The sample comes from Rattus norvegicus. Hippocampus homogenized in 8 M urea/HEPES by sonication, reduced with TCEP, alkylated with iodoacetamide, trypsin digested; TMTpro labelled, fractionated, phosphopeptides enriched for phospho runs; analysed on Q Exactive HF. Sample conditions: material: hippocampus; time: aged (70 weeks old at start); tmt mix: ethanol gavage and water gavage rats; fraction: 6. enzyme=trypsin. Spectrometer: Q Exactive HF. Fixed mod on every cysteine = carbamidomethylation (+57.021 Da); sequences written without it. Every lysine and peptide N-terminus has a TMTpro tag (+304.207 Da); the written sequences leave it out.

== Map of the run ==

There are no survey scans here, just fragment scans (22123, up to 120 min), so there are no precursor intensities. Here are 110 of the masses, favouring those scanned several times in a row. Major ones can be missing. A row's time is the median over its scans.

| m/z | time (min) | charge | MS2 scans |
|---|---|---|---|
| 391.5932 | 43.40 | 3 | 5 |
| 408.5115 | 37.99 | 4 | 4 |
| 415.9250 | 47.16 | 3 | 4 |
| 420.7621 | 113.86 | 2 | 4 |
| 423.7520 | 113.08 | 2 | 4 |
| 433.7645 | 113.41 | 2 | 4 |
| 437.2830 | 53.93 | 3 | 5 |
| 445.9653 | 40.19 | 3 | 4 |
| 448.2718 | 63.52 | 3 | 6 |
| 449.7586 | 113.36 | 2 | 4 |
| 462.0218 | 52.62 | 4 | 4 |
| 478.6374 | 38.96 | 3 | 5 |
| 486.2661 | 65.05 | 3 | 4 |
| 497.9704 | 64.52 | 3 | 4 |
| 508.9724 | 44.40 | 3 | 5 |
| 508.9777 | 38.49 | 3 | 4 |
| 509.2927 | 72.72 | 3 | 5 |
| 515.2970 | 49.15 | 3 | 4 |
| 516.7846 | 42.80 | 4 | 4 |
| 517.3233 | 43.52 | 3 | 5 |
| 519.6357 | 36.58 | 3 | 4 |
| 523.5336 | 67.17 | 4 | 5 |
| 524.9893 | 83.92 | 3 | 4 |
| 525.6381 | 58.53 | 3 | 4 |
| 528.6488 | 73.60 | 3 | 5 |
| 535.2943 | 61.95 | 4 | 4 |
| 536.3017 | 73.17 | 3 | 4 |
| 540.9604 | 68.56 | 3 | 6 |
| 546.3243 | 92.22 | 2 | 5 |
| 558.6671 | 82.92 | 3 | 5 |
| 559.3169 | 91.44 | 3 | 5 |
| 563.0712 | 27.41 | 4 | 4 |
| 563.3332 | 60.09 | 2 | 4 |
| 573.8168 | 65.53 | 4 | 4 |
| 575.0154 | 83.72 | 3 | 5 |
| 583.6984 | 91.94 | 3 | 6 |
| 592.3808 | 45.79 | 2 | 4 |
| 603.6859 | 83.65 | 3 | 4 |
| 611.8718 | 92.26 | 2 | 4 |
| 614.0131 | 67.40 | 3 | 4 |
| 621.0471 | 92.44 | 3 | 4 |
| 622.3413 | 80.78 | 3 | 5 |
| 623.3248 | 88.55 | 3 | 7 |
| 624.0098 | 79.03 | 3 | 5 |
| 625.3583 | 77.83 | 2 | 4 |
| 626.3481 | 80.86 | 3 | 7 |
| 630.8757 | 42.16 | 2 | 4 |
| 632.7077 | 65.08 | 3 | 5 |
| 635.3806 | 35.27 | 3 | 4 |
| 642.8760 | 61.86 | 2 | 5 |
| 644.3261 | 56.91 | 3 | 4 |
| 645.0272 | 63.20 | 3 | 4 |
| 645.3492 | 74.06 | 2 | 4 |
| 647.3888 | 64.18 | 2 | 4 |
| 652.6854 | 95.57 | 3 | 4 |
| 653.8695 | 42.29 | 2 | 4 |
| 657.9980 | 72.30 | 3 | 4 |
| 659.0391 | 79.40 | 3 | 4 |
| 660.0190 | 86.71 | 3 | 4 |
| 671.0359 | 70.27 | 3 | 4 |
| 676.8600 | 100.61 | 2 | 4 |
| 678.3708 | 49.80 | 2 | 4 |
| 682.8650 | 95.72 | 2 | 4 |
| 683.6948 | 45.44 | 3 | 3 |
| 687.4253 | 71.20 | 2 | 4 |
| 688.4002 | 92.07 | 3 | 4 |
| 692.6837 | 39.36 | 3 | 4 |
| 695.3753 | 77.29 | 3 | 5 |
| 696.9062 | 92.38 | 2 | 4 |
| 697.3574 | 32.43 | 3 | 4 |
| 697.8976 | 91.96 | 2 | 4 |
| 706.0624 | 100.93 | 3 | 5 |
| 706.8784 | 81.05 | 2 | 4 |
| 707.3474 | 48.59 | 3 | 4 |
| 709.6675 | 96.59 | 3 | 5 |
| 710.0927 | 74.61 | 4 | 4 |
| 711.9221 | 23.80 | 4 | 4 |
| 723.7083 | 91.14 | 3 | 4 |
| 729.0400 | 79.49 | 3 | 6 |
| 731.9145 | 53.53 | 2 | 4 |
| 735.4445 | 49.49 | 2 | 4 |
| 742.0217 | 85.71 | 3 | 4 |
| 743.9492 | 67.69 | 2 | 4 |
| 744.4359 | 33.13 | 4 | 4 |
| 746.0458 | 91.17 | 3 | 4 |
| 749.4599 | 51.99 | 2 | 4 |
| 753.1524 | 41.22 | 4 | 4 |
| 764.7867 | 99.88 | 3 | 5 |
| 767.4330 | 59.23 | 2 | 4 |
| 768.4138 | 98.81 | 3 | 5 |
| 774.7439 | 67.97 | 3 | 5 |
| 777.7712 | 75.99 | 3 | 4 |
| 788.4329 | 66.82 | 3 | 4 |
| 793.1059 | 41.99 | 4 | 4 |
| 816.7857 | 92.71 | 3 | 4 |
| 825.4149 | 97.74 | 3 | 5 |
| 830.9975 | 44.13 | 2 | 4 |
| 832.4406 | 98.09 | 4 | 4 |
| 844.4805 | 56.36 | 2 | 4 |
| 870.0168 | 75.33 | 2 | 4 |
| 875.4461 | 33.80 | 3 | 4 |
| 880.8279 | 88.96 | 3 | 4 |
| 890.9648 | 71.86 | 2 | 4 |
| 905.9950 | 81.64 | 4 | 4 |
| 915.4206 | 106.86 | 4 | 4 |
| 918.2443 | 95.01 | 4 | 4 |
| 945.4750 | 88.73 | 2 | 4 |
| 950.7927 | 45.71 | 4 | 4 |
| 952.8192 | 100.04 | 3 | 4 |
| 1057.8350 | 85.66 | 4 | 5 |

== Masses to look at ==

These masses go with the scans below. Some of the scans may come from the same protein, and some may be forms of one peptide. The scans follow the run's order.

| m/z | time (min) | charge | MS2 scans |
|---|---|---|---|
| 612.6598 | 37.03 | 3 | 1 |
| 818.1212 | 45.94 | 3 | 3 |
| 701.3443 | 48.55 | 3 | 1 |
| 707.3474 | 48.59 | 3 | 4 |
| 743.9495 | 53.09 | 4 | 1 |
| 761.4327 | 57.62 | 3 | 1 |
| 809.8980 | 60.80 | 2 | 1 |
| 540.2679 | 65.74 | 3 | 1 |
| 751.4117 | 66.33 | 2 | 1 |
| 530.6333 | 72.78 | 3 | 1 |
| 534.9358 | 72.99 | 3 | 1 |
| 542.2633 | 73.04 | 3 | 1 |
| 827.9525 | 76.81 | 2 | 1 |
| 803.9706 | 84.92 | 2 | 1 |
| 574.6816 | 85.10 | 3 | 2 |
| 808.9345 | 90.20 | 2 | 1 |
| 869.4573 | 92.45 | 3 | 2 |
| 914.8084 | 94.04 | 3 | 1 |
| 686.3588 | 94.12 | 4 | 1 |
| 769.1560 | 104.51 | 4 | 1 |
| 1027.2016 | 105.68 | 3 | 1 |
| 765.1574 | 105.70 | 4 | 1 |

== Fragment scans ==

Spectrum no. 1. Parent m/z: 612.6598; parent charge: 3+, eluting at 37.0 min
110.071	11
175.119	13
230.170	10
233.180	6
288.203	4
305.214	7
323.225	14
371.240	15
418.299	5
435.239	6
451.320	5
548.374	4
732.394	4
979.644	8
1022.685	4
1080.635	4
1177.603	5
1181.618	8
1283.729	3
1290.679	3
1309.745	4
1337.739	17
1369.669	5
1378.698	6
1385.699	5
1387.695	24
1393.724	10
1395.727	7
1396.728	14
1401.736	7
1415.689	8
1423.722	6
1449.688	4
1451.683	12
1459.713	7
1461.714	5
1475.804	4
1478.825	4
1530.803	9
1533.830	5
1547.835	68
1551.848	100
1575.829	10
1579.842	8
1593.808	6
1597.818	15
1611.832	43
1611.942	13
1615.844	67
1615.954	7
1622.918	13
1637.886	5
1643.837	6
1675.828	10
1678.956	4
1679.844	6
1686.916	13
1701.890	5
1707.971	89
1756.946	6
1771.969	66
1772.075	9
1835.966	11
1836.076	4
Shortlist:
1. LKECM(+15.99)DM(+15.99)LR | 90%
Protein: Glutaminase kidney isoform, mitochondrial (Gls, P13264)
What each peak is:
110.071	11	n/a
175.119	13	y1
230.170	10	n/a
233.180	6	n/a
288.203	4	y2
305.214	7	tag ion
323.225	14	n/a
371.240	15	y3-CH4SO
418.299	5	b1
435.239	6	y3
451.320	5	n/a
548.374	4	n/a
732.394	4	n/a
979.644	8	b3
1022.685	4	n/a
1080.635	4	n/a
1177.603	5	n/a
1181.618	8	n/a
1283.729	3	n/a
1290.679	3	n/a
1309.745	4	n/a
1337.739	17	b6-CH4SO
1369.669	5	n/a
1378.698	6	n/a
1385.699	5	n/a
1387.695	24	n/a
1393.724	10	n/a
1395.727	7	n/a
1396.728	14	n/a
1401.736	7	b6
1415.689	8	n/a
1423.722	6	n/a
1449.688	4	n/a
1451.683	12	n/a
1459.713	7	n/a
1461.714	5	n/a
1475.804	4	n/a
1478.825	4	n/a
1530.803	9	n/a
1533.830	5	n/a
1547.835	68	n/a
1551.848	100	n/a
1575.829	10	n/a
1579.842	8	n/a
1593.808	6	n/a
1597.818	15	n/a
1611.832	43	n/a
1611.942	13	n/a
1615.844	67	n/a
1615.954	7	n/a
1622.918	13	n/a
1637.886	5	n/a
1643.837	6	b8-H2O
1675.828	10	n/a
1678.956	4	n/a
1679.844	6	n/a
1686.916	13	n/a
1701.890	5	n/a
1707.971	89	n/a
1756.946	6	n/a
1771.969	66	n/a
1772.075	9	n/a
1835.966	11	precursor
1836.076	4	n/a

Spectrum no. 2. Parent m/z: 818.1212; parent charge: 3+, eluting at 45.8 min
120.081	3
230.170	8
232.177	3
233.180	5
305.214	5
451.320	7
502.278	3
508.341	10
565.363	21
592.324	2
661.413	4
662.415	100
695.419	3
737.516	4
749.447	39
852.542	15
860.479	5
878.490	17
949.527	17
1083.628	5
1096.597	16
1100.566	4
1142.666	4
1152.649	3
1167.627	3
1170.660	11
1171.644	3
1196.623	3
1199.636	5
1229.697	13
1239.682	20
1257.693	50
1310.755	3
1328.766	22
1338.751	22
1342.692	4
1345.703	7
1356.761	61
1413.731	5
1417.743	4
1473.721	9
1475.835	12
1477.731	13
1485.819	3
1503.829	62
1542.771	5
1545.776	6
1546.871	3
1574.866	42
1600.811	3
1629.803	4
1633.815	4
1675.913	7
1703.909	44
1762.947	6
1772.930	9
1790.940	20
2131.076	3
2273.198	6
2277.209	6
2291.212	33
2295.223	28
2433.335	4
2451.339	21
Shortlist:
1. KDSGSSSVFAESPGGK | 99%
Protein: SRC kinase signaling inhibitor 1 (Srcin1, Q9QXY2)
What each peak is:
120.081	3	immonium F
230.170	8	n/a
232.177	3	n/a
233.180	5	n/a
305.214	5	tag ion
451.320	7	y1
502.278	3	n/a
508.341	10	y2
565.363	21	y3
592.324	2	n/a
661.413	4	n/a
662.415	100	y4
695.419	3	n/a
737.516	4	b1
749.447	39	y5
852.542	15	b2
860.479	5	y6-H2O
878.490	17	y6
949.527	17	y7
1083.628	5	b5
1096.597	16	y8
1100.566	4	n/a
1142.666	4	a6
1152.649	3	b6-H2O
1167.627	3	n/a
1170.660	11	b6
1171.644	3	n/a
1196.623	3	n/a
1199.636	5	n/a
1229.697	13	a7
1239.682	20	b7-H2O
1257.693	50	b7
1310.755	3	n/a
1328.766	22	a8
1338.751	22	b8-H2O
1342.692	4	n/a
1345.703	7	n/a
1356.761	61	b8
1413.731	5	n/a
1417.743	4	n/a
1473.721	9	n/a
1475.835	12	a9
1477.731	13	n/a
1485.819	3	b9-H2O
1503.829	62	b9
1542.771	5	n/a
1545.776	6	n/a
1546.871	3	a10
1574.866	42	b10
1600.811	3	y14
1629.803	4	n/a
1633.815	4	n/a
1675.913	7	a11
1703.909	44	b11
1762.947	6	a12
1772.930	9	b12-H2O
1790.940	20	b12
2131.076	3	n/a
2273.198	6	n/a
2277.209	6	n/a
2291.212	33	n/a
2295.223	28	n/a
2433.335	4	n/a
2451.339	21	n/a

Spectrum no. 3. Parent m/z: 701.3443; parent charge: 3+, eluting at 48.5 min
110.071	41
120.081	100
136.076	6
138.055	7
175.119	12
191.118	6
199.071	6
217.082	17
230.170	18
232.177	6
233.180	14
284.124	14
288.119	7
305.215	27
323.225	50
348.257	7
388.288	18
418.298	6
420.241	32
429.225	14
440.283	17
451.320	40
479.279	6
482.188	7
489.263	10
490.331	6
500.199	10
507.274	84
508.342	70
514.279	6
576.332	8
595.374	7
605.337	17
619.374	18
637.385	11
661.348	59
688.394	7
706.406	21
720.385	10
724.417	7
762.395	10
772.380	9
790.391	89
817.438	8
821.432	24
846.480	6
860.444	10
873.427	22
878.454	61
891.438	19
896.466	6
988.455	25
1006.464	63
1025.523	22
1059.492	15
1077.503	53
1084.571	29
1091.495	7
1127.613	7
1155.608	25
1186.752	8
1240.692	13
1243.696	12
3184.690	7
Shortlist:
1. DSPGETDAFGN(-17.03)SEGK | 75%
Protein: Glutaminase kidney isoform, mitochondrial (Gls, P13264), if the peptide is right
What each peak is:
110.071	41	n/a
120.081	100	immonium F
136.076	6	n/a
138.055	7	n/a
175.119	12	n/a
191.118	6	n/a
199.071	6	internal-TD-H2O
217.082	17	internal-TD
230.170	18	n/a
232.177	6	n/a
233.180	14	n/a
284.124	14	internal-PGE
288.119	7	internal-GET
305.215	27	tag ion
323.225	50	n/a
348.257	7	n/a
388.288	18	n/a
418.298	6	n/a
420.241	32	b1
429.225	14	n/a
440.283	17	n/a
451.320	40	y1
479.279	6	a2
482.188	7	n/a
489.263	10	b2-H2O
490.331	6	y2-H2O
500.199	10	internal-PGETD
507.274	84	b2
508.342	70	y2
514.279	6	n/a
576.332	8	a3
595.374	7	n/a
605.337	17	n/a
619.374	18	y3-H2O
637.385	11	y3
661.348	59	b4
688.394	7	n/a
706.406	21	y4-H2O
720.385	10	n/a
724.417	7	y4
762.395	10	a5
772.380	9	b5-H2O
790.391	89	b5
817.438	8	n/a
821.432	24	y5
846.480	6	n/a
860.444	10	y6-H2O
873.427	22	b6-H2O
878.454	61	y6
891.438	19	b6
896.466	6	n/a
988.455	25	b7-H2O
1006.464	63	b7
1025.523	22	y7
1059.492	15	b8-H2O
1077.503	53	b8
1084.571	29	n/a
1091.495	7	n/a
1127.613	7	n/a
1155.608	25	n/a
1186.752	8	n/a
1240.692	13	n/a
1243.696	12	n/a
3184.690	7	n/a

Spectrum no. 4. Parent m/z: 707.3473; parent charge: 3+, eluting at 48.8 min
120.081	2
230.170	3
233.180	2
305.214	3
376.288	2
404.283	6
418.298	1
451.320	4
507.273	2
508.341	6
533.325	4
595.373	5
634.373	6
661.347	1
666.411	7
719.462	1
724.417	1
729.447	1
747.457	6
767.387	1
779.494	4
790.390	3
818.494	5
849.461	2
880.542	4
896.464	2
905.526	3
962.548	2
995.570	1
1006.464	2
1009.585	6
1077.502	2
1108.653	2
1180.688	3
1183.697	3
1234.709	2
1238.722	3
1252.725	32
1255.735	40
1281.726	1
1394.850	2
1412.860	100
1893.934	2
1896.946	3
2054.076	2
Shortlist:
1. DSPGETDAFGN(+0.98)SEGK | 85%
Protein: Glutaminase kidney isoform, mitochondrial (Gls, P13264)
What each peak is:
120.081	2	immonium F
230.170	3	n/a
233.180	2	n/a
305.214	3	tag ion
376.288	2	n/a
404.283	6	n/a
418.298	1	n/a
451.320	4	y1
507.273	2	b2
508.341	6	y2
533.325	4	n/a
595.373	5	n/a
634.373	6	n/a
661.347	1	b4
666.411	7	n/a
719.462	1	n/a
724.417	1	y4
729.447	1	n/a
747.457	6	n/a
767.387	1	n/a
779.494	4	n/a
790.390	3	b5
818.494	5	n/a
849.461	2	n/a
880.542	4	n/a
896.464	2	y6
905.526	3	n/a
962.548	2	n/a
995.570	1	n/a
1006.464	2	b7
1009.585	6	n/a
1077.502	2	b8
1108.653	2	n/a
1180.688	3	n/a
1183.697	3	n/a
1234.709	2	n/a
1238.722	3	n/a
1252.725	32	n/a
1255.735	40	n/a
1281.726	1	n/a
1394.850	2	n/a
1412.860	100	n/a
1893.934	2	n/a
1896.946	3	n/a
2054.076	2	n/a

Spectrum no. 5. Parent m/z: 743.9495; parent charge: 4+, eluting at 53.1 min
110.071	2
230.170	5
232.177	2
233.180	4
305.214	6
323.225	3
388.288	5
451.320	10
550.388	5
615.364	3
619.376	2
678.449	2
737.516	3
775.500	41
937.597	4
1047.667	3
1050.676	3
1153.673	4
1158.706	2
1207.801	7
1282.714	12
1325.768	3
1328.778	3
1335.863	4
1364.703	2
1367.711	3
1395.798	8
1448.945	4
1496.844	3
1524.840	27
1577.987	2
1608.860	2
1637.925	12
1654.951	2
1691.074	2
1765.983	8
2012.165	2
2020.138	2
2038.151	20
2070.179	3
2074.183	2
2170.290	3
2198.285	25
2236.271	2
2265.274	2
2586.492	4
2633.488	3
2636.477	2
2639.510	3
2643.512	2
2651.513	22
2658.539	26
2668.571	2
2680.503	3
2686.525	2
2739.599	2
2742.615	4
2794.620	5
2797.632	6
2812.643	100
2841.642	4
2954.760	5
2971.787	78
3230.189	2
Shortlist:
1. KAESEELEIQKPQVK | 99%
Protein: SRC kinase signaling inhibitor 1 (Srcin1, Q9QXY2)
What each peak is:
110.071	2	n/a
230.170	5	n/a
232.177	2	n/a
233.180	4	n/a
305.214	6	tag ion
323.225	3	n/a
388.288	5	n/a
451.320	10	y1
550.388	5	y2
615.364	3	n/a
619.376	2	n/a
678.449	2	y3
737.516	3	b1
775.500	41	y4
937.597	4	b3
1047.667	3	n/a
1050.676	3	n/a
1153.673	4	b5
1158.706	2	n/a
1207.801	7	y5
1282.714	12	b6
1325.768	3	n/a
1328.778	3	n/a
1335.863	4	y6
1364.703	2	n/a
1367.711	3	n/a
1395.798	8	b7
1448.945	4	y7
1496.844	3	a8
1524.840	27	b8
1577.987	2	y8
1608.860	2	n/a
1637.925	12	b9
1654.951	2	n/a
1691.074	2	y9
1765.983	8	b10
2012.165	2	n/a
2020.138	2	n/a
2038.151	20	n/a
2070.179	3	n/a
2074.183	2	n/a
2170.290	3	a11
2198.285	25	b11
2236.271	2	y14
2265.274	2	n/a
2586.492	4	n/a
2633.488	3	n/a
2636.477	2	n/a
2639.510	3	n/a
2643.512	2	n/a
2651.513	22	n/a
2658.539	26	n/a
2668.571	2	n/a
2680.503	3	n/a
2686.525	2	n/a
2739.599	2	n/a
2742.615	4	n/a
2794.620	5	n/a
2797.632	6	n/a
2812.643	100	n/a
2841.642	4	n/a
2954.760	5	n/a
2971.787	78	n/a
3230.189	2	n/a

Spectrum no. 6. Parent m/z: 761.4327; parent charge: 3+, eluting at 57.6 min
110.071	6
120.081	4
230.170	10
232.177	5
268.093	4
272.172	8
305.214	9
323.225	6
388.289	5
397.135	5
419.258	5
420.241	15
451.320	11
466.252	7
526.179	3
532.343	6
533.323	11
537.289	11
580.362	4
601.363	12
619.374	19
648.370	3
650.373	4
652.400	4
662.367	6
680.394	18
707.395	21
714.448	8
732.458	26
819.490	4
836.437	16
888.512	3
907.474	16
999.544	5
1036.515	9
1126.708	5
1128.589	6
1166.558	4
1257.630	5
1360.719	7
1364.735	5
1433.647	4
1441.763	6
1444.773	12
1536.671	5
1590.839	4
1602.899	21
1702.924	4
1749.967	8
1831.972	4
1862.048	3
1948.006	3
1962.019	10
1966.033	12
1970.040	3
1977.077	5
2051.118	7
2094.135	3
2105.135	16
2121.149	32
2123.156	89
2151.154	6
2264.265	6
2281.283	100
Shortlist:
1. DIFPYSENKEK | 99%
Protein: PC4 and SFRS1-interacting protein (Psip1, Q812D1)
What each peak is:
110.071	6	n/a
120.081	4	immonium F
230.170	10	n/a
232.177	5	n/a
268.093	4	n/a
272.172	8	n/a
305.214	9	tag ion
323.225	6	n/a
388.289	5	n/a
397.135	5	n/a
419.258	5	n/a
420.241	15	b1
451.320	11	y1
466.252	7	n/a
526.179	3	n/a
532.343	6	n/a
533.323	11	b2
537.289	11	n/a
580.362	4	y2
601.363	12	n/a
619.374	19	y5-H2O++
648.370	3	n/a
650.373	4	n/a
652.400	4	a3
662.367	6	n/a
680.394	18	b3
707.395	21	n/a
714.448	8	n/a
732.458	26	n/a
819.490	4	n/a
836.437	16	n/a
888.512	3	n/a
907.474	16	n/a
999.544	5	n/a
1036.515	9	n/a
1126.708	5	y4
1128.589	6	n/a
1166.558	4	n/a
1257.630	5	n/a
1360.719	7	n/a
1364.735	5	n/a
1433.647	4	n/a
1441.763	6	n/a
1444.773	12	n/a
1536.671	5	n/a
1590.839	4	n/a
1602.899	21	y8
1702.924	4	b9
1749.967	8	y9
1831.972	4	b10
1862.048	3	n/a
1948.006	3	n/a
1962.019	10	n/a
1966.033	12	n/a
1970.040	3	n/a
1977.077	5	n/a
2051.118	7	n/a
2094.135	3	n/a
2105.135	16	n/a
2121.149	32	n/a
2123.156	89	n/a
2151.154	6	n/a
2264.265	6	n/a
2281.283	100	n/a

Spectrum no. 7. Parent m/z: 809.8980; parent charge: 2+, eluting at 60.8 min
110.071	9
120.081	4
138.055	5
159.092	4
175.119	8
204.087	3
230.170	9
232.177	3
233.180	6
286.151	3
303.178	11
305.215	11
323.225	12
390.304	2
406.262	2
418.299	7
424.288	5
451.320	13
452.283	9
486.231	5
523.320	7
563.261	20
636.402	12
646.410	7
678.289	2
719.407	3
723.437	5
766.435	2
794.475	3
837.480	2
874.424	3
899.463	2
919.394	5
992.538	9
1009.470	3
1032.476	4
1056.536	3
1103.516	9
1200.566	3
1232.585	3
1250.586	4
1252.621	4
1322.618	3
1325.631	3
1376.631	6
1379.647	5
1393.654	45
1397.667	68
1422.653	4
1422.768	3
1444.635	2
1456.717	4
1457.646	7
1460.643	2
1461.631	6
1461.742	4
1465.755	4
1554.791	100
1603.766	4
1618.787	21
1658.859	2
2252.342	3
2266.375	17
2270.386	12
Shortlist:
1. FALSAM(+15.99)DMEQR | 99%
Protein: Glutaminase kidney isoform, mitochondrial (Gls, P13264)
What each peak is:
110.071	9	n/a
120.081	4	immonium F
138.055	5	n/a
159.092	4	n/a
175.119	8	y1
204.087	3	n/a
230.170	9	n/a
232.177	3	n/a
233.180	6	n/a
286.151	3	y2-NH3
303.178	11	y2
305.215	11	tag ion
323.225	12	n/a
390.304	2	n/a
406.262	2	n/a
418.299	7	n/a
424.288	5	a1
451.320	13	n/a
452.283	9	b1
486.231	5	n/a
523.320	7	b2
563.261	20	y4
636.402	12	b3
646.410	7	n/a
678.289	2	y5
719.407	3	n/a
723.437	5	b4
766.435	2	n/a
794.475	3	b5
837.480	2	n/a
874.424	3	n/a
899.463	2	n/a
919.394	5	y8-CH4SO
992.538	9	b7-CH4SO
1009.470	3	n/a
1032.476	4	y9-CH4SO
1056.536	3	b7
1103.516	9	y10-CH4SO
1200.566	3	n/a
1232.585	3	n/a
1250.586	4	n/a
1252.621	4	b9-CH4SO
1322.618	3	n/a
1325.631	3	n/a
1376.631	6	n/a
1379.647	5	n/a
1393.654	45	n/a
1397.667	68	n/a
1422.653	4	n/a
1422.768	3	n/a
1444.635	2	n/a
1456.717	4	n/a
1457.646	7	n/a
1460.643	2	n/a
1461.631	6	n/a
1461.742	4	n/a
1465.755	4	n/a
1554.791	100	n/a
1603.766	4	n/a
1618.787	21	precursor
1658.859	2	n/a
2252.342	3	n/a
2266.375	17	n/a
2270.386	12	n/a

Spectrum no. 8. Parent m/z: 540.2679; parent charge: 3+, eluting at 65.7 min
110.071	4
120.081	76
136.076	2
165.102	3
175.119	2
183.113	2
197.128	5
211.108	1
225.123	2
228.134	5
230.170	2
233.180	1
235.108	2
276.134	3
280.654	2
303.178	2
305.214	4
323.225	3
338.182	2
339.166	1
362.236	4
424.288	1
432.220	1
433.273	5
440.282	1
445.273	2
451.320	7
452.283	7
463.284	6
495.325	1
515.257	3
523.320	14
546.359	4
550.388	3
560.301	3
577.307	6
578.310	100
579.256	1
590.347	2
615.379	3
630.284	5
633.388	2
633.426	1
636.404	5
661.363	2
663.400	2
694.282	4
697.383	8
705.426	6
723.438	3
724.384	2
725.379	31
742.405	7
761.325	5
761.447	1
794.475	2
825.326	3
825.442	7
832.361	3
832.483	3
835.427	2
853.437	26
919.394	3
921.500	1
The same neutral mass as scan 7, at another charge, but 5 min later. A modification may sit on another residue here, which would move the fragments between the two sites. Recurring here: scan 7's b1, b2, b3, b4, b5, y1 and y2.
Shortlist:
1. FALSAMDM(+15.99)EQR | 99%
Protein: Glutaminase kidney isoform, mitochondrial (Gls, P13264)
What each peak is:
110.071	4	n/a
120.081	76	immonium F
136.076	2	n/a
165.102	3	n/a
175.119	2	y1
183.113	2	n/a
197.128	5	n/a
211.108	1	n/a
225.123	2	n/a
228.134	5	n/a
230.170	2	n/a
233.180	1	n/a
235.108	2	n/a
276.134	3	n/a
280.654	2	n/a
303.178	2	y2
305.214	4	tag ion
323.225	3	n/a
338.182	2	n/a
339.166	1	n/a
362.236	4	n/a
424.288	1	a1
432.220	1	y3
433.273	5	n/a
440.282	1	n/a
445.273	2	n/a
451.320	7	n/a
452.283	7	b1
463.284	6	n/a
495.325	1	a2
515.257	3	y4-CH4SO
523.320	14	b2
546.359	4	n/a
550.388	3	n/a
560.301	3	n/a
577.307	6	n/a
578.310	100	n/a
579.256	1	y4
590.347	2	n/a
615.379	3	n/a
630.284	5	y5-CH4SO
633.388	2	n/a
633.426	1	n/a
636.404	5	b3
661.363	2	n/a
663.400	2	n/a
694.282	4	y5
697.383	8	n/a
705.426	6	b4-H2O
723.438	3	b4
724.384	2	n/a
725.379	31	n/a
742.405	7	n/a
761.325	5	y6-CH4SO
761.447	1	n/a
794.475	2	b5
825.326	3	y6
825.442	7	n/a
832.361	3	y7-CH4SO
832.483	3	n/a
835.427	2	n/a
853.437	26	n/a
919.394	3	y8-CH4SO
921.500	1	n/a

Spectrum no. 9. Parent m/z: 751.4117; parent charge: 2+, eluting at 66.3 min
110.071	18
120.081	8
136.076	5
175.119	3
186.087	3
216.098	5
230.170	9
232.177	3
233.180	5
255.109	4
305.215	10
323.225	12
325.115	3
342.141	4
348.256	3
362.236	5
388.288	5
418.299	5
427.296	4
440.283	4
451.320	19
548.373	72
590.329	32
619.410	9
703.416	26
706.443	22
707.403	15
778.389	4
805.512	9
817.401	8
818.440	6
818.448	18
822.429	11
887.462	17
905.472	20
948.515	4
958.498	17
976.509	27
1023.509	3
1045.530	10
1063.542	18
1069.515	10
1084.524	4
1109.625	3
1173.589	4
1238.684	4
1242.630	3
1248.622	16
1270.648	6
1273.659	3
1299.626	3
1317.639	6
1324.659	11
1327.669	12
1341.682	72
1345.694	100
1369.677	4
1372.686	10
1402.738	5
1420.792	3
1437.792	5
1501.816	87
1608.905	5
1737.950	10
Shortlist: no reliable match

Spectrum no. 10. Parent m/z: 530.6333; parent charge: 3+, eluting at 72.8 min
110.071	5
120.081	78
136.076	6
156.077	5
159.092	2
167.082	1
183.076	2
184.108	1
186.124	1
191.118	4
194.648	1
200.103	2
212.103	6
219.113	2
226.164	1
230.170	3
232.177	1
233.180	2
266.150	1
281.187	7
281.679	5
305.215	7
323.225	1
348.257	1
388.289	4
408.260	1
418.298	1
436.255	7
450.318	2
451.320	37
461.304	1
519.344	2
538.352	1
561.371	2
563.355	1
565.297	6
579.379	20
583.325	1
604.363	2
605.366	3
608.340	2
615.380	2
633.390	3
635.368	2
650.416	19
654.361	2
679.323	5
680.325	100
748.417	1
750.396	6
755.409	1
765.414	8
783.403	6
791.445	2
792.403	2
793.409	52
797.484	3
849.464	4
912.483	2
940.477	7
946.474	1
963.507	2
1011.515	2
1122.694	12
Shortlist:
1. MEDIFAQK | 99%
Protein: 1-phosphatidylinositol 3-phosphate 5-kinase (Pikfyve, A0A8I5YBG1)
What each peak is:
110.071	5	n/a
120.081	78	immonium F
136.076	6	n/a
156.077	5	n/a
159.092	2	n/a
167.082	1	n/a
183.076	2	n/a
184.108	1	n/a
186.124	1	n/a
191.118	4	internal-FA-CO
194.648	1	n/a
200.103	2	internal-AQ
212.103	6	n/a
219.113	2	internal-FA
226.164	1	y1++
230.170	3	n/a
232.177	1	n/a
233.180	2	n/a
266.150	1	n/a
281.187	7	n/a
281.679	5	y2-NH3++
305.215	7	tag ion
323.225	1	n/a
348.257	1	n/a
388.289	4	n/a
408.260	1	a1
418.298	1	n/a
436.255	7	b1
450.318	2	n/a
451.320	37	y1
461.304	1	n/a
519.344	2	n/a
538.352	1	n/a
561.371	2	y2-H2O
563.355	1	n/a
565.297	6	b2
579.379	20	y2
583.325	1	n/a
604.363	2	n/a
605.366	3	n/a
608.340	2	n/a
615.380	2	n/a
633.390	3	y3-NH3
635.368	2	n/a
650.416	19	y3
654.361	2	n/a
679.323	5	n/a
680.325	100	b3
748.417	1	n/a
750.396	6	n/a
755.409	1	n/a
765.414	8	a4
783.403	6	n/a
791.445	2	n/a
792.403	2	n/a
793.409	52	b4
797.484	3	y4
849.464	4	n/a
912.483	2	a5
940.477	7	b5
946.474	1	n/a
963.507	2	n/a
1011.515	2	b6
1122.694	12	n/a

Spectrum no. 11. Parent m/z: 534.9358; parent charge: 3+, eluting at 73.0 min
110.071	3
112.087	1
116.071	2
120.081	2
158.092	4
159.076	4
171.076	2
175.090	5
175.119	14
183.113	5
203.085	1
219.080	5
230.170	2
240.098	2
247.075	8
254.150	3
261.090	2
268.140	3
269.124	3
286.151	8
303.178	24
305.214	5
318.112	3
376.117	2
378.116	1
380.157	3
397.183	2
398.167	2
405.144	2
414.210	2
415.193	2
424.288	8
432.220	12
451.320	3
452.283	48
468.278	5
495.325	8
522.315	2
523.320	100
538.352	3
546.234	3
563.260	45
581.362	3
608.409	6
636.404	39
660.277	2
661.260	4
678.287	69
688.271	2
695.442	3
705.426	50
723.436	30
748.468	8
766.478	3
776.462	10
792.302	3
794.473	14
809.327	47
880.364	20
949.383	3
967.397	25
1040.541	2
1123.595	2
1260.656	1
Against scan 7, this peptide measures about 16.00 Da lighter. Shared peaks include that scan's b2, b3, b4, b5, y1, y2, y4 and y5. Shifted by that mass: scan 7's b7 to 1040.541.
Shortlist:
1. FALSAMDMEQR | 99%
Protein: Glutaminase kidney isoform, mitochondrial (Gls, P13264)
What each peak is:
110.071	3	n/a
112.087	1	immonium R-NH3
116.071	2	n/a
120.081	2	immonium F
158.092	4	y1-NH3
159.076	4	internal-SA
171.076	2	n/a
175.090	5	internal-AM-CO
175.119	14	y1
183.113	5	n/a
203.085	1	internal-AM
219.080	5	internal-MD-CO
230.170	2	n/a
240.098	2	n/a
247.075	8	internal-MD
254.150	3	n/a
261.090	2	internal-ME
268.140	3	n/a
269.124	3	n/a
286.151	8	y2-NH3
303.178	24	y2
305.214	5	tag ion
318.112	3	internal-AMD
376.117	2	internal-DME
378.116	1	internal-MDM
380.157	3	n/a
397.183	2	n/a
398.167	2	n/a
405.144	2	internal-SAMD
414.210	2	y3-H2O
415.193	2	y3-NH3
424.288	8	a1
432.220	12	y3
451.320	3	n/a
452.283	48	b1
468.278	5	n/a
495.325	8	a2
522.315	2	n/a
523.320	100	b2
538.352	3	n/a
546.234	3	y4-NH3
563.260	45	y4
581.362	3	n/a
608.409	6	a3
636.404	39	b3
660.277	2	y5-H2O
661.260	4	y5-NH3
678.287	69	y5
688.271	2	n/a
695.442	3	a4
705.426	50	b4-H2O
723.436	30	b4
748.468	8	n/a
766.478	3	a5
776.462	10	b5-H2O
792.302	3	y6-NH3
794.473	14	b5
809.327	47	y6
880.364	20	y7
949.383	3	y8-H2O
967.397	25	y8
1040.541	2	b7
1123.595	2	n/a
1260.656	1	n/a

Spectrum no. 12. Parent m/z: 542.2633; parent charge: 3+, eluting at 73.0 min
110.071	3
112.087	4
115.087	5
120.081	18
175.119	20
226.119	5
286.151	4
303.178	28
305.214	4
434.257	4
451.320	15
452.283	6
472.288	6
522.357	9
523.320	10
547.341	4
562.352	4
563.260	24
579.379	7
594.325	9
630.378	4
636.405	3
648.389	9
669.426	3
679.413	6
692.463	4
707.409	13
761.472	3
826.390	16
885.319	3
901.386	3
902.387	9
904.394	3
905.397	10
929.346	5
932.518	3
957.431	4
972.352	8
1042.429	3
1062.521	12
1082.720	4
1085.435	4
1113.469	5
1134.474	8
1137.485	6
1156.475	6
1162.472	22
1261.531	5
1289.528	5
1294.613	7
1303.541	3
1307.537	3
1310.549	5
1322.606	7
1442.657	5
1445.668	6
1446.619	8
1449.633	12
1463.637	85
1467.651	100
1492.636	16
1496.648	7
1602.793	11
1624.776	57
Against scan 11, the neutral mass is about 21.98 Da heavier. The peaks in common include that scan's b1, b2, b3, y1, y2 and y4. Shifted by that mass: that scan's b7 to 1062.521.
Shortlist:
1. FALSAMDMEQR and a sodium ion in place of a proton (+21.982 Da), position not fixed by the fragments | 90%
Protein: Glutaminase kidney isoform, mitochondrial (Gls, P13264)
What each peak is:
110.071	3	n/a
112.087	4	immonium R-NH3
115.087	5	n/a
120.081	18	immonium F
175.119	20	y1
226.119	5	n/a
286.151	4	y2-NH3
303.178	28	y2
305.214	4	tag ion
434.257	4	n/a
451.320	15	n/a
452.283	6	b1
472.288	6	n/a
522.357	9	n/a
523.320	10	b2
547.341	4	n/a
562.352	4	n/a
563.260	24	y4
579.379	7	n/a
594.325	9	n/a
630.378	4	n/a
636.405	3	b3
648.389	9	n/a
669.426	3	n/a
679.413	6	n/a
692.463	4	n/a
707.409	13	n/a
761.472	3	n/a
826.390	16	n/a
885.319	3	y7-NH3
901.386	3	n/a
902.387	9	n/a
904.394	3	n/a
905.397	10	n/a
929.346	5	n/a
932.518	3	n/a
957.431	4	n/a
972.352	8	y8-NH3
1042.429	3	n/a
1062.521	12	b7
1082.720	4	n/a
1085.435	4	y9-NH3
1113.469	5	n/a
1134.474	8	n/a
1137.485	6	n/a
1156.475	6	y10-NH3
1162.472	22	n/a
1261.531	5	n/a
1289.528	5	n/a
1294.613	7	a9
1303.541	3	n/a
1307.537	3	n/a
1310.549	5	n/a
1322.606	7	b9
1442.657	5	n/a
1445.668	6	n/a
1446.619	8	n/a
1449.633	12	n/a
1463.637	85	n/a
1467.651	100	n/a
1492.636	16	n/a
1496.648	7	n/a
1602.793	11	n/a
1624.776	57	precursor

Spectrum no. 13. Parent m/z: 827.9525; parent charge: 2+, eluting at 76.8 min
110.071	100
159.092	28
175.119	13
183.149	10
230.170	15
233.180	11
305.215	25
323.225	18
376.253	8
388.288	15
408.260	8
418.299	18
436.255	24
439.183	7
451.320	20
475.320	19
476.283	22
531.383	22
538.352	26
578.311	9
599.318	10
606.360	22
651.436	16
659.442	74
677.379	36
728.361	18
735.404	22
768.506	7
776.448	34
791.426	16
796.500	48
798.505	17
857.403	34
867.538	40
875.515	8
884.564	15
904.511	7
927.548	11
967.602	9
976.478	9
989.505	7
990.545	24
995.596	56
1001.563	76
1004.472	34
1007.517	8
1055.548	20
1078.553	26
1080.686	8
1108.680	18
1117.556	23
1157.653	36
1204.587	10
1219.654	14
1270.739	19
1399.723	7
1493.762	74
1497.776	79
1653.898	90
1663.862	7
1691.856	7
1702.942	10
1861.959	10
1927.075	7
Shortlist:
1. MYEEFLSK | 99%
Protein: cAMP-dependent protein kinase type I-alpha regulatory subunit (Prkar1a, P09456) (or a close relative)
What each peak is:
110.071	100	n/a
159.092	28	n/a
175.119	13	n/a
183.149	10	n/a
230.170	15	n/a
233.180	11	n/a
305.215	25	tag ion
323.225	18	n/a
376.253	8	n/a
388.288	15	n/a
408.260	8	a1
418.299	18	n/a
436.255	24	b1
439.183	7	n/a
451.320	20	y1
475.320	19	n/a
476.283	22	n/a
531.383	22	n/a
538.352	26	y2
578.311	9	n/a
599.318	10	b2
606.360	22	n/a
651.436	16	y3
659.442	74	n/a
677.379	36	n/a
728.361	18	b3
735.404	22	n/a
768.506	7	n/a
776.448	34	n/a
791.426	16	n/a
796.500	48	n/a
798.505	17	y4
857.403	34	b4
867.538	40	n/a
875.515	8	n/a
884.564	15	n/a
904.511	7	n/a
927.548	11	y5
967.602	9	n/a
976.478	9	a5
989.505	7	n/a
990.545	24	n/a
995.596	56	n/a
1001.563	76	n/a
1004.472	34	b5
1007.517	8	n/a
1055.548	20	n/a
1078.553	26	n/a
1080.686	8	n/a
1108.680	18	n/a
1117.556	23	b6
1157.653	36	n/a
1204.587	10	b7
1219.654	14	y7
1270.739	19	n/a
1399.723	7	n/a
1493.762	74	n/a
1497.776	79	n/a
1653.898	90	n/a
1663.862	7	n/a
1691.856	7	n/a
1702.942	10	n/a
1861.959	10	n/a
1927.075	7	n/a

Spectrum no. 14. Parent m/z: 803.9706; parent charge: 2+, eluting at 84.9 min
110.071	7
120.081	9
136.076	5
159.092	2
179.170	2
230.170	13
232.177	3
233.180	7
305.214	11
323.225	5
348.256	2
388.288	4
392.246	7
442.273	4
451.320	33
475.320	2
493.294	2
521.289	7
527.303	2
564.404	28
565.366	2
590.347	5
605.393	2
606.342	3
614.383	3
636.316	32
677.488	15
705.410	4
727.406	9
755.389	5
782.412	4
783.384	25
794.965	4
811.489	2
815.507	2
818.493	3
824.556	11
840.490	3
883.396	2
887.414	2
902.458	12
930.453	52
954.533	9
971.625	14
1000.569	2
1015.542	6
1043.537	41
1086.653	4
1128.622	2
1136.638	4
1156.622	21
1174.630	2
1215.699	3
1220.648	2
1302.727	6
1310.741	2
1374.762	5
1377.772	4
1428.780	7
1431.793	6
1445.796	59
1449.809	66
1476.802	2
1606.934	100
Shortlist:
1. SEDFFILK | 99%
Protein: N-acyl-phosphatidylethanolamine-hydrolyzing phospholipase D (Napepld, Q769K2)
What each peak is:
110.071	7	n/a
120.081	9	immonium F
136.076	5	n/a
159.092	2	n/a
179.170	2	n/a
230.170	13	n/a
232.177	3	n/a
233.180	7	n/a
305.214	11	tag ion
323.225	5	n/a
348.256	2	n/a
388.288	4	n/a
392.246	7	b1
442.273	4	n/a
451.320	33	y1
475.320	2	n/a
493.294	2	a2
521.289	7	b2
527.303	2	n/a
564.404	28	y2
565.366	2	n/a
590.347	5	n/a
605.393	2	n/a
606.342	3	n/a
614.383	3	n/a
636.316	32	b3
677.488	15	y3
705.410	4	n/a
727.406	9	n/a
755.389	5	a4
782.412	4	n/a
783.384	25	b4
794.965	4	precursor-H2O++
811.489	2	n/a
815.507	2	n/a
818.493	3	n/a
824.556	11	y4
840.490	3	n/a
883.396	2	n/a
887.414	2	n/a
902.458	12	a5
930.453	52	b5
954.533	9	n/a
971.625	14	y5
1000.569	2	n/a
1015.542	6	a6
1043.537	41	b6
1086.653	4	y6
1128.622	2	a7
1136.638	4	n/a
1156.622	21	b7
1174.630	2	n/a
1215.699	3	y7
1220.648	2	n/a
1302.727	6	n/a
1310.741	2	n/a
1374.762	5	n/a
1377.772	4	n/a
1428.780	7	n/a
1431.793	6	n/a
1445.796	59	n/a
1449.809	66	n/a
1476.802	2	n/a
1606.934	100	precursor

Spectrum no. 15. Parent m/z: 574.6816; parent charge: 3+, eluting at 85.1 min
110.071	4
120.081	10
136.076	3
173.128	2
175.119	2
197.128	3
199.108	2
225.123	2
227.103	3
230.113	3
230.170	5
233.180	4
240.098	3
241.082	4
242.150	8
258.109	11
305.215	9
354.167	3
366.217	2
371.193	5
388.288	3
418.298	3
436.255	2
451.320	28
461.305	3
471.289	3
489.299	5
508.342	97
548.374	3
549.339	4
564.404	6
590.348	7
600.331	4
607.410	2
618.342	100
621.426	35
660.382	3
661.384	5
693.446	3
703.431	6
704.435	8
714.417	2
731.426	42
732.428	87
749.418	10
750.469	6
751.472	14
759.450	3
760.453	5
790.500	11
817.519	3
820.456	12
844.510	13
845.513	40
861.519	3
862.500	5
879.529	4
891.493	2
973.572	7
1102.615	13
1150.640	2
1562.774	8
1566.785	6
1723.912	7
Shortlist:
1. PSEILQELGK | 99%
Protein: Glutaminase kidney isoform, mitochondrial (Gls, P13264)
What each peak is:
110.071	4	n/a
120.081	10	n/a
136.076	3	n/a
173.128	2	n/a
175.119	2	n/a
197.128	3	n/a
199.108	2	n/a
225.123	2	n/a
227.103	3	n/a
230.113	3	internal-QE-CO
230.170	5	n/a
233.180	4	n/a
240.098	3	internal-QE-H2O
241.082	4	n/a
242.150	8	internal-LQ
258.109	11	internal-QE
305.215	9	tag ion
354.167	3	n/a
366.217	2	n/a
371.193	5	internal-LQE
388.288	3	n/a
418.298	3	n/a
436.255	2	n/a
451.320	28	y1
461.305	3	a2
471.289	3	b2-H2O
489.299	5	b2
508.342	97	y2
548.374	3	n/a
549.339	4	n/a
564.404	6	n/a
590.348	7	a3
600.331	4	b3-H2O
607.410	2	n/a
618.342	100	b3
621.426	35	y3
660.382	3	n/a
661.384	5	n/a
693.446	3	n/a
703.431	6	a4
704.435	8	n/a
714.417	2	n/a
731.426	42	b4
732.428	87	n/a
749.418	10	n/a
750.469	6	y4
751.472	14	n/a
759.450	3	n/a
760.453	5	n/a
790.500	11	n/a
817.519	3	n/a
820.456	12	n/a
844.510	13	b5
845.513	40	n/a
861.519	3	precursor++
862.500	5	n/a
879.529	4	n/a
891.493	2	n/a
973.572	7	n/a
1102.615	13	n/a
1150.640	2	n/a
1562.774	8	n/a
1566.785	6	n/a
1723.912	7	n/a

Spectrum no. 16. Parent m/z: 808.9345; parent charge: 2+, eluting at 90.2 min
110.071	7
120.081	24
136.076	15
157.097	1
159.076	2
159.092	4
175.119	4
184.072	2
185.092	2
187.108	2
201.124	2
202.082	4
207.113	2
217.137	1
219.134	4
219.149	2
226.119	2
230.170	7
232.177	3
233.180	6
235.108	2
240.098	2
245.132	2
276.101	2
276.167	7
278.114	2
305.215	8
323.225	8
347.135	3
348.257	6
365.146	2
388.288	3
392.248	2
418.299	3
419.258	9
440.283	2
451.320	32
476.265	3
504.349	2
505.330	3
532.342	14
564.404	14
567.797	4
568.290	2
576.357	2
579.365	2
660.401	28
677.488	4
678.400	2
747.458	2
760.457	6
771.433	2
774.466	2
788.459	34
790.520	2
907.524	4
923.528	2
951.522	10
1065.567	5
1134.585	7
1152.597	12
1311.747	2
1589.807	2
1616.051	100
Shortlist:
1. NIQQYNSFVSL | 99%
Protein: cAMP-dependent protein kinase type I-alpha regulatory subunit (Prkar1a, P09456)
What each peak is:
110.071	7	n/a
120.081	24	immonium F
136.076	15	immonium Y
157.097	1	n/a
159.076	2	n/a
159.092	4	n/a
175.119	4	n/a
184.072	2	n/a
185.092	2	n/a
187.108	2	n/a
201.124	2	y2-H2O
202.082	4	n/a
207.113	2	n/a
217.137	1	n/a
219.134	4	y2
219.149	2	n/a
226.119	2	n/a
230.170	7	n/a
232.177	3	n/a
233.180	6	n/a
235.108	2	n/a
240.098	2	n/a
245.132	2	n/a
276.101	2	n/a
276.167	7	n/a
278.114	2	n/a
305.215	8	tag ion
323.225	8	n/a
347.135	3	internal-YNS-H2O
348.257	6	n/a
365.146	2	internal-YNS
388.288	3	n/a
392.248	2	n/a
418.299	3	n/a
419.258	9	b1
440.283	2	n/a
451.320	32	n/a
476.265	3	n/a
504.349	2	a2
505.330	3	n/a
532.342	14	b2
564.404	14	n/a
567.797	4	n/a
568.290	2	n/a
576.357	2	n/a
579.365	2	n/a
660.401	28	b3
677.488	4	n/a
678.400	2	n/a
747.458	2	n/a
760.457	6	n/a
771.433	2	b4-NH3
774.466	2	n/a
788.459	34	b4
790.520	2	n/a
907.524	4	n/a
923.528	2	a5
951.522	10	b5
1065.567	5	b6
1134.585	7	b7-H2O
1152.597	12	b7
1311.747	2	n/a
1589.807	2	n/a
1616.051	100	n/a

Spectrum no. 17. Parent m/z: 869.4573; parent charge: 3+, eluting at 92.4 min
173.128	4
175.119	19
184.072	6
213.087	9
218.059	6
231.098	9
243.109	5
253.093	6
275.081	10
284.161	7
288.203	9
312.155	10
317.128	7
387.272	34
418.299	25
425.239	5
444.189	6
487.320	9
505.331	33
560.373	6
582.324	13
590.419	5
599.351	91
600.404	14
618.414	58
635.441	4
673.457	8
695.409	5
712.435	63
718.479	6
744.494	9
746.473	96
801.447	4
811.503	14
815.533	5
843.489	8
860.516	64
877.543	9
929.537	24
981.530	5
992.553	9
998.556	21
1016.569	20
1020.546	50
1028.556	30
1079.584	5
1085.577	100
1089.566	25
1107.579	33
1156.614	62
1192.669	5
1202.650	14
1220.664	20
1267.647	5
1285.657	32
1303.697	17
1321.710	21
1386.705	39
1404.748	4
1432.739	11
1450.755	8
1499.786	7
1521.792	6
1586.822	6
Shortlist:
1. LSLQNCSLTEAGCGVLPDVLR | 99%
Protein: Ribonuclease inhibitor (Rnh1, P29315)
What each peak is:
173.128	4	n/a
175.119	19	y1
184.072	6	n/a
213.087	9	internal-PD
218.059	6	internal-GC
231.098	9	internal-TE
243.109	5	internal-QN
253.093	6	n/a
275.081	10	internal-NC
284.161	7	n/a
288.203	9	y2
312.155	10	internal-PDV
317.128	7	internal-CGV
387.272	34	y3
418.299	25	b1
425.239	5	internal-VLPD
444.189	6	n/a
487.320	9	b2-H2O
505.331	33	b2
560.373	6	n/a
582.324	13	y5-NH3
590.419	5	a3
599.351	91	y5
600.404	14	b3-H2O
618.414	58	b3
635.441	4	n/a
673.457	8	n/a
695.409	5	y6-NH3
712.435	63	y6
718.479	6	a4
744.494	9	n/a
746.473	96	b4
801.447	4	n/a
811.503	14	y7
815.533	5	n/a
843.489	8	b5-NH3
860.516	64	b5
877.543	9	n/a
929.537	24	n/a
981.530	5	n/a
992.553	9	a6
998.556	21	n/a
1016.569	20	n/a
1020.546	50	b6
1028.556	30	y9
1079.584	5	a7
1085.577	100	y10
1089.566	25	b7-H2O
1107.579	33	b7
1156.614	62	y11
1192.669	5	a8
1202.650	14	b8-H2O
1220.664	20	b8
1267.647	5	y12-H2O
1285.657	32	y12
1303.697	17	b9-H2O
1321.710	21	b9
1386.705	39	y13
1404.748	4	n/a
1432.739	11	b10-H2O
1450.755	8	b10
1499.786	7	y14
1521.792	6	b11
1586.822	6	y15

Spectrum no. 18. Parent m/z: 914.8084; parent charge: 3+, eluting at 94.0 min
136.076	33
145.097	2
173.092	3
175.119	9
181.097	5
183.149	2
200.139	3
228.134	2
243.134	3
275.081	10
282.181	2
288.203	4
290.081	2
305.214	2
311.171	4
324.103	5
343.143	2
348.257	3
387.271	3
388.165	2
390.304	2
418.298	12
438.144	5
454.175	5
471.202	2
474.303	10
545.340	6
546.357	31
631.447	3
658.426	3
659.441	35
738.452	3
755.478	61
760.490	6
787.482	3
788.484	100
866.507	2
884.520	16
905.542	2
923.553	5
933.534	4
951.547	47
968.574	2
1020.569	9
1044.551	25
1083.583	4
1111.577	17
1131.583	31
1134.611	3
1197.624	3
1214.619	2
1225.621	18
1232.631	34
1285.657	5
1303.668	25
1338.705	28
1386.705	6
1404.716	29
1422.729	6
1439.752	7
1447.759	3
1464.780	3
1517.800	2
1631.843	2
Shortlist:
1. LQLEYCNLTATSCEPLASVLR | 99%
Protein: Ribonuclease inhibitor (Rnh1, P29315)
What each peak is:
136.076	33	immonium Y
145.097	2	internal-TA-CO
173.092	3	internal-TA
175.119	9	y1
181.097	5	n/a
183.149	2	n/a
200.139	3	internal-NL-CO
228.134	2	internal-NL
243.134	3	internal-LE
275.081	10	internal-CN
282.181	2	internal-PLA
288.203	4	y2
290.081	2	internal-CE
305.214	2	tag ion
311.171	4	n/a
324.103	5	internal-YC
343.143	2	n/a
348.257	3	n/a
387.271	3	y3
388.165	2	internal-CNL
390.304	2	a1
418.298	12	b1
438.144	5	internal-YCN
454.175	5	n/a
471.202	2	n/a
474.303	10	y4
545.340	6	y5
546.357	31	b2
631.447	3	a3
658.426	3	y6
659.441	35	b3
738.452	3	y7-NH3
755.478	61	y7
760.490	6	a4
787.482	3	n/a
788.484	100	b4
866.507	2	y8-H2O
884.520	16	y8
905.542	2	n/a
923.553	5	a5
933.534	4	b5-H2O
951.547	47	b5
968.574	2	n/a
1020.569	9	n/a
1044.551	25	y9
1083.583	4	a6
1111.577	17	b6
1131.583	31	y10
1134.611	3	n/a
1197.624	3	a7
1214.619	2	y11-H2O
1225.621	18	b7
1232.631	34	y11
1285.657	5	y12-H2O
1303.668	25	y12
1338.705	28	b8
1386.705	6	y13-H2O
1404.716	29	y13
1422.729	6	b9-NH3
1439.752	7	b9
1447.759	3	n/a
1464.780	3	n/a
1517.800	2	y14
1631.843	2	y15

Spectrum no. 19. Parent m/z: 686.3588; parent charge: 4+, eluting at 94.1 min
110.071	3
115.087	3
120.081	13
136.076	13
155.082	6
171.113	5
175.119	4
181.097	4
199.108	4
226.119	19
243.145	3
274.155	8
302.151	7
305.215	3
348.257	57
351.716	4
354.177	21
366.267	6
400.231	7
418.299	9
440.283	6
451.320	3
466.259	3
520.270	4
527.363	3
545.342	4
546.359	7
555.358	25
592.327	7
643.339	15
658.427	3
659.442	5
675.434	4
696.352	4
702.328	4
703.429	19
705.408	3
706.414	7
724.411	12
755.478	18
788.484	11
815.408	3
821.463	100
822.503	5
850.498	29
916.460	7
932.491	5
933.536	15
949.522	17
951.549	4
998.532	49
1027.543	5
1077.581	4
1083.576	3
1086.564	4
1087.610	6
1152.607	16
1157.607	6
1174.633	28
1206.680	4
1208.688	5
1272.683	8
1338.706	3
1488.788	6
The same neutral mass as scan 18, at another charge and at about the same time. The peaks in common include that scan's b3, b4, b5, b8, y1, y5, y6 and y7.
Shortlist:
1. LQLEYCNLTATSCEPLASVLR | 99%
Protein: Ribonuclease inhibitor (Rnh1, P29315)
What each peak is:
110.071	3	n/a
115.087	3	n/a
120.081	13	n/a
136.076	13	immonium Y
155.082	6	n/a
171.113	5	n/a
175.119	4	y1
181.097	4	n/a
199.108	4	n/a
226.119	19	n/a
243.145	3	n/a
274.155	8	n/a
302.151	7	n/a
305.215	3	tag ion
348.257	57	n/a
351.716	4	n/a
354.177	21	n/a
366.267	6	n/a
400.231	7	n/a
418.299	9	b1
440.283	6	n/a
451.320	3	n/a
466.259	3	n/a
520.270	4	n/a
527.363	3	n/a
545.342	4	y5
546.359	7	b2
555.358	25	n/a
592.327	7	n/a
643.339	15	y12-H2O++
658.427	3	y6
659.442	5	b3
675.434	4	n/a
696.352	4	n/a
702.328	4	n/a
703.429	19	n/a
705.408	3	n/a
706.414	7	n/a
724.411	12	n/a
755.478	18	y7
788.484	11	b4
815.408	3	n/a
821.463	100	n/a
822.503	5	n/a
850.498	29	n/a
916.460	7	n/a
932.491	5	n/a
933.536	15	b5-H2O
949.522	17	n/a
951.549	4	b5
998.532	49	n/a
1027.543	5	n/a
1077.581	4	n/a
1083.576	3	n/a
1086.564	4	n/a
1087.610	6	n/a
1152.607	16	n/a
1157.607	6	n/a
1174.633	28	n/a
1206.680	4	n/a
1208.688	5	n/a
1272.683	8	n/a
1338.706	3	b8
1488.788	6	n/a

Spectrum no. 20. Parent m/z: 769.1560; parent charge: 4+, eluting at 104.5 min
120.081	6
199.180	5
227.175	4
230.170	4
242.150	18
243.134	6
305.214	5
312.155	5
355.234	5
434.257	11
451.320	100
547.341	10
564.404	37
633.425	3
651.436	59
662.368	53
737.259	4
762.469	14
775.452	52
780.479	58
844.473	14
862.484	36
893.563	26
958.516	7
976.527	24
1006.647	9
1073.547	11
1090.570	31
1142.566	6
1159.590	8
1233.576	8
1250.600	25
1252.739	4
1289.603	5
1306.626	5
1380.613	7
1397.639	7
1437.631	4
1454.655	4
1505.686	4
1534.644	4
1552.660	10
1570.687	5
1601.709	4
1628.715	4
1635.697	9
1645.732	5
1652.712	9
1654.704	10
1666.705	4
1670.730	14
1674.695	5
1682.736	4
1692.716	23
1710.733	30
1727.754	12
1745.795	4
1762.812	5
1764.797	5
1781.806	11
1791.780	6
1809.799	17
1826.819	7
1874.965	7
Shortlist:
1. ELDLSNNCM(+15.99)GDTGVLQLLESLK | 99%
Protein: a variant or close relative of Ribonuclease inhibitor (Rnh1, P29315)
What each peak is:
120.081	6	n/a
199.180	5	internal-LL-CO
227.175	4	internal-LL
230.170	4	n/a
242.150	18	internal-LQ
243.134	6	internal-LE
305.214	5	tag ion
312.155	5	n/a
355.234	5	internal-LQL
434.257	11	b1
451.320	100	y1
547.341	10	b2
564.404	37	y2
633.425	3	y3-H2O
651.436	59	y3
662.368	53	b3
737.259	4	n/a
762.469	14	y4-H2O
775.452	52	b4
780.479	58	y4
844.473	14	b5-H2O
862.484	36	b5
893.563	26	y5
958.516	7	b6-H2O
976.527	24	b6
1006.647	9	y6
1073.547	11	b7-NH3
1090.570	31	b7
1142.566	6	n/a
1159.590	8	n/a
1233.576	8	b8-NH3
1250.600	25	b8
1252.739	4	n/a
1289.603	5	n/a
1306.626	5	n/a
1380.613	7	b9-NH3
1397.639	7	b9
1437.631	4	b10-NH3
1454.655	4	b10
1505.686	4	b11-CH4SO
1534.644	4	n/a
1552.660	10	b11-NH3
1570.687	5	n/a
1601.709	4	n/a
1628.715	4	n/a
1635.697	9	n/a
1645.732	5	n/a
1652.712	9	b12-H2O
1654.704	10	n/a
1666.705	4	n/a
1670.730	14	b12
1674.695	5	n/a
1682.736	4	n/a
1692.716	23	n/a
1710.733	30	b13-NH3
1727.754	12	b13
1745.795	4	n/a
1762.812	5	n/a
1764.797	5	n/a
1781.806	11	n/a
1791.780	6	n/a
1809.799	17	b14-NH3
1826.819	7	b14
1874.965	7	n/a

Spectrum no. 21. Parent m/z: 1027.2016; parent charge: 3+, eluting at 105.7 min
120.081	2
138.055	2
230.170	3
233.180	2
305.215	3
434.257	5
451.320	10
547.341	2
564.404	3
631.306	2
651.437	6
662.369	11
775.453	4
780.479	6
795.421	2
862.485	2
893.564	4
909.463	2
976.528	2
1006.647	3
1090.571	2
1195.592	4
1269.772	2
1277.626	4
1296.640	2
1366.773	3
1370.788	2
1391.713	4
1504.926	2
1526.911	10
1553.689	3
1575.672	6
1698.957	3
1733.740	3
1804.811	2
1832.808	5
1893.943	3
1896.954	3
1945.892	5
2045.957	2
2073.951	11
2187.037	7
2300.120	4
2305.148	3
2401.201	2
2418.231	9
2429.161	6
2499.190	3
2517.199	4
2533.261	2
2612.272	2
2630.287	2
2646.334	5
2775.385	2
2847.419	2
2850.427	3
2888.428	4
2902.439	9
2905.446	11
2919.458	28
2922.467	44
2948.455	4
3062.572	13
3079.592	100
Against scan 20, the neutral mass is about 5.99 Da heavier. Shared peaks include that scan's b6, b7, y1, y2, y3, y4, y5 and y6. Shifted by that mass: that scan's b13 to 1733.740, b14 to 1832.808.
Shortlist:
1. ELDLSNNCMGDTGVLQLLESLK with a sodium ion in place of a proton (+21.982 Da); the site is not settled | 90%
Protein: a variant or close relative of Ribonuclease inhibitor (Rnh1, P29315)
What each peak is:
120.081	2	n/a
138.055	2	n/a
230.170	3	n/a
233.180	2	n/a
305.215	3	tag ion
434.257	5	b1
451.320	10	y1
547.341	2	b2
564.404	3	y2
631.306	2	n/a
651.437	6	y3
662.369	11	b3
775.453	4	b4
780.479	6	y4
795.421	2	n/a
862.485	2	b5
893.564	4	y5
909.463	2	n/a
976.528	2	b6
1006.647	3	y6
1090.571	2	b7
1195.592	4	n/a
1269.772	2	n/a
1277.626	4	n/a
1296.640	2	n/a
1366.773	3	n/a
1370.788	2	n/a
1391.713	4	n/a
1504.926	2	y11
1526.911	10	n/a
1553.689	3	n/a
1575.672	6	b11
1698.957	3	y13
1733.740	3	b13
1804.811	2	a14
1832.808	5	b14
1893.943	3	n/a
1896.954	3	n/a
1945.892	5	b15
2045.957	2	a16
2073.951	11	b16
2187.037	7	b17
2300.120	4	b18
2305.148	3	y18
2401.201	2	y19-NH3
2418.231	9	y19
2429.161	6	b19
2499.190	3	n/a
2517.199	4	n/a
2533.261	2	y20
2612.272	2	b21-NH3
2630.287	2	n/a
2646.334	5	y21
2775.385	2	n/a
2847.419	2	n/a
2850.427	3	n/a
2888.428	4	n/a
2902.439	9	n/a
2905.446	11	n/a
2919.458	28	n/a
2922.467	44	n/a
2948.455	4	n/a
3062.572	13	n/a
3079.592	100	precursor

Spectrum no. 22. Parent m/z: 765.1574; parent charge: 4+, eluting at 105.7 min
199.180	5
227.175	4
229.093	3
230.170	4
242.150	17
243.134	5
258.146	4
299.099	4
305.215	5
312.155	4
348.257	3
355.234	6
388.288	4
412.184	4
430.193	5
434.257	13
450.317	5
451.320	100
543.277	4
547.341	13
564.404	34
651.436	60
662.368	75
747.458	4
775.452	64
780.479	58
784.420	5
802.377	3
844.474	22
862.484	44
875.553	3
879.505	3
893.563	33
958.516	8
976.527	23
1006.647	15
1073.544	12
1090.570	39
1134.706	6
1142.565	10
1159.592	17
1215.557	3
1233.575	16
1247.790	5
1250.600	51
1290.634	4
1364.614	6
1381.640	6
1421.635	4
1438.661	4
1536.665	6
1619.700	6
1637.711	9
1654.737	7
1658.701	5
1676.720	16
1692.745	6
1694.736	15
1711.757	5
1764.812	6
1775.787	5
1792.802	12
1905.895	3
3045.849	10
Compared with scan 20, the neutral mass is about 15.99 Da lighter. The peaks in common include that scan's b7, b8, y1, y2, y3, y4, y5 and y6. Shifted by that mass: that scan's b9 to 1381.640, b10 to 1438.661, b12 to 1654.737, b13 to 1711.757.
Shortlist:
1. ELDLSNNCMGDTGVLQLLESLK | 99%
Protein: a variant or close relative of Ribonuclease inhibitor (Rnh1, P29315)
What each peak is:
199.180	5	internal-LL-CO
227.175	4	internal-LL
229.093	3	internal-NN
230.170	4	n/a
242.150	17	internal-LQ
243.134	5	internal-LE
258.146	4	internal-TGV
299.099	4	n/a
305.215	5	tag ion
312.155	4	n/a
348.257	3	n/a
355.234	6	internal-LQL
388.288	4	n/a
412.184	4	n/a
430.193	5	internal-DLSN
434.257	13	b1
450.317	5	n/a
451.320	100	y1
543.277	4	n/a
547.341	13	b2
564.404	34	y2
651.436	60	y3
662.368	75	b3
747.458	4	a4
775.452	64	b4
780.479	58	y4
784.420	5	n/a
802.377	3	n/a
844.474	22	b5-H2O
862.484	44	b5
875.553	3	y5-H2O
879.505	3	n/a
893.563	33	y5
958.516	8	b6-H2O
976.527	23	b6
1006.647	15	y6
1073.544	12	b7-NH3
1090.570	39	b7
1134.706	6	y7
1142.565	10	n/a
1159.592	17	n/a
1215.557	3	n/a
1233.575	16	b8-NH3
1247.790	5	y8
1250.600	51	b8
1290.634	4	n/a
1364.614	6	b9-NH3
1381.640	6	b9
1421.635	4	b10-NH3
1438.661	4	b10
1536.665	6	b11-NH3
1619.700	6	n/a
1637.711	9	b12-NH3
1654.737	7	b12
1658.701	5	n/a
1676.720	16	n/a
1692.745	6	n/a
1694.736	15	b13-NH3
1711.757	5	b13
1764.812	6	n/a
1775.787	5	n/a
1792.802	12	b14-H2O
1905.895	3	b15-H2O
3045.849	10	n/a

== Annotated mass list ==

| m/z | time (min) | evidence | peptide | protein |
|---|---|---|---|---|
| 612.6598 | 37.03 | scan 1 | LKECM(+15.99)DM(+15.99)LR | Gls |
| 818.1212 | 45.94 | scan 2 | KDSGSSSVFAESPGGK | Srcin1 |
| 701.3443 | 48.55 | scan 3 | DSPGETDAFGN(-17.03)SEGK (uncertain) | Gls, if the peptide is right |
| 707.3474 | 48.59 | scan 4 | DSPGETDAFGN(+0.98)SEGK | Gls |
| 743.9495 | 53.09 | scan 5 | KAESEELEIQKPQVK | Srcin1 |
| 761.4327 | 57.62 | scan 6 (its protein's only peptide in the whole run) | DIFPYSENKEK | Psip1 (rests on one peptide) |
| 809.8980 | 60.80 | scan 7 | FALSAM(+15.99)DMEQR | Gls |
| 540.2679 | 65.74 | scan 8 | FALSAMDM(+15.99)EQR | Gls |
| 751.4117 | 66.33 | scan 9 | not assigned | - |
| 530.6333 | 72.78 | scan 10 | MEDIFAQK | Pikfyve |
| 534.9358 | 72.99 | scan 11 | FALSAMDMEQR | Gls |
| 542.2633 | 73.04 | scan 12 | FALSAMDMEQR plus a sodium ion in place of a proton (+21.982 Da), site not determined | Gls |
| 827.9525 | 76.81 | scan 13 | MYEEFLSK | Prkar1a (or a close relative) |
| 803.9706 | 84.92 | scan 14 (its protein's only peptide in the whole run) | SEDFFILK | Napepld (rests on one peptide) |
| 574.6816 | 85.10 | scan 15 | PSEILQELGK | Gls |
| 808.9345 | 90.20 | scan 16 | NIQQYNSFVSL | Prkar1a |
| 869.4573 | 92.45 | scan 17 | LSLQNCSLTEAGCGVLPDVLR | Rnh1 |
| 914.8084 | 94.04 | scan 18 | LQLEYCNLTATSCEPLASVLR | Rnh1 |
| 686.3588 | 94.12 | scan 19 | LQLEYCNLTATSCEPLASVLR | Rnh1 |
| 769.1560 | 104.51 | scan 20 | ELDLSNNCM(+15.99)GDTGVLQLLESLK | a variant or close relative of Rnh1 |
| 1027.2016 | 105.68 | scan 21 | ELDLSNNCMGDTGVLQLLESLK plus a sodium ion in place of a proton (+21.982 Da), site not determined | a variant or close relative of Rnh1 |
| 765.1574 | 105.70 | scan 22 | ELDLSNNCMGDTGVLQLLESLK | a variant or close relative of Rnh1 |

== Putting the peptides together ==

- Scans 1, 4, 7, 8, 11, 12 and 15: 4 peptides of Glutaminase kidney isoform, mitochondrial (Gls, P13264). These scans cover residues 76-85, 112-126, 180-188 and 577-587 of its 674 residues. Scan 3 may belong here too.
- Scans 2 and 5: 2 peptides of SRC kinase signaling inhibitor 1 (Srcin1, Q9QXY2). These scans cover residues 545-560 and 1074-1088 of its 1197 residues.
- Scans 13 and 16: 2 peptides of cAMP-dependent protein kinase type I-alpha regulatory subunit (Prkar1a, P09456). These scans cover residues 245-252 and 369-379 of its 381 residues. 1 of the peptides could also come from a close relative.
- Scans 17, 18, 19, 20, 21 and 22: 3 peptides of Ribonuclease inhibitor (Rnh1, P29315) or of its close relatives.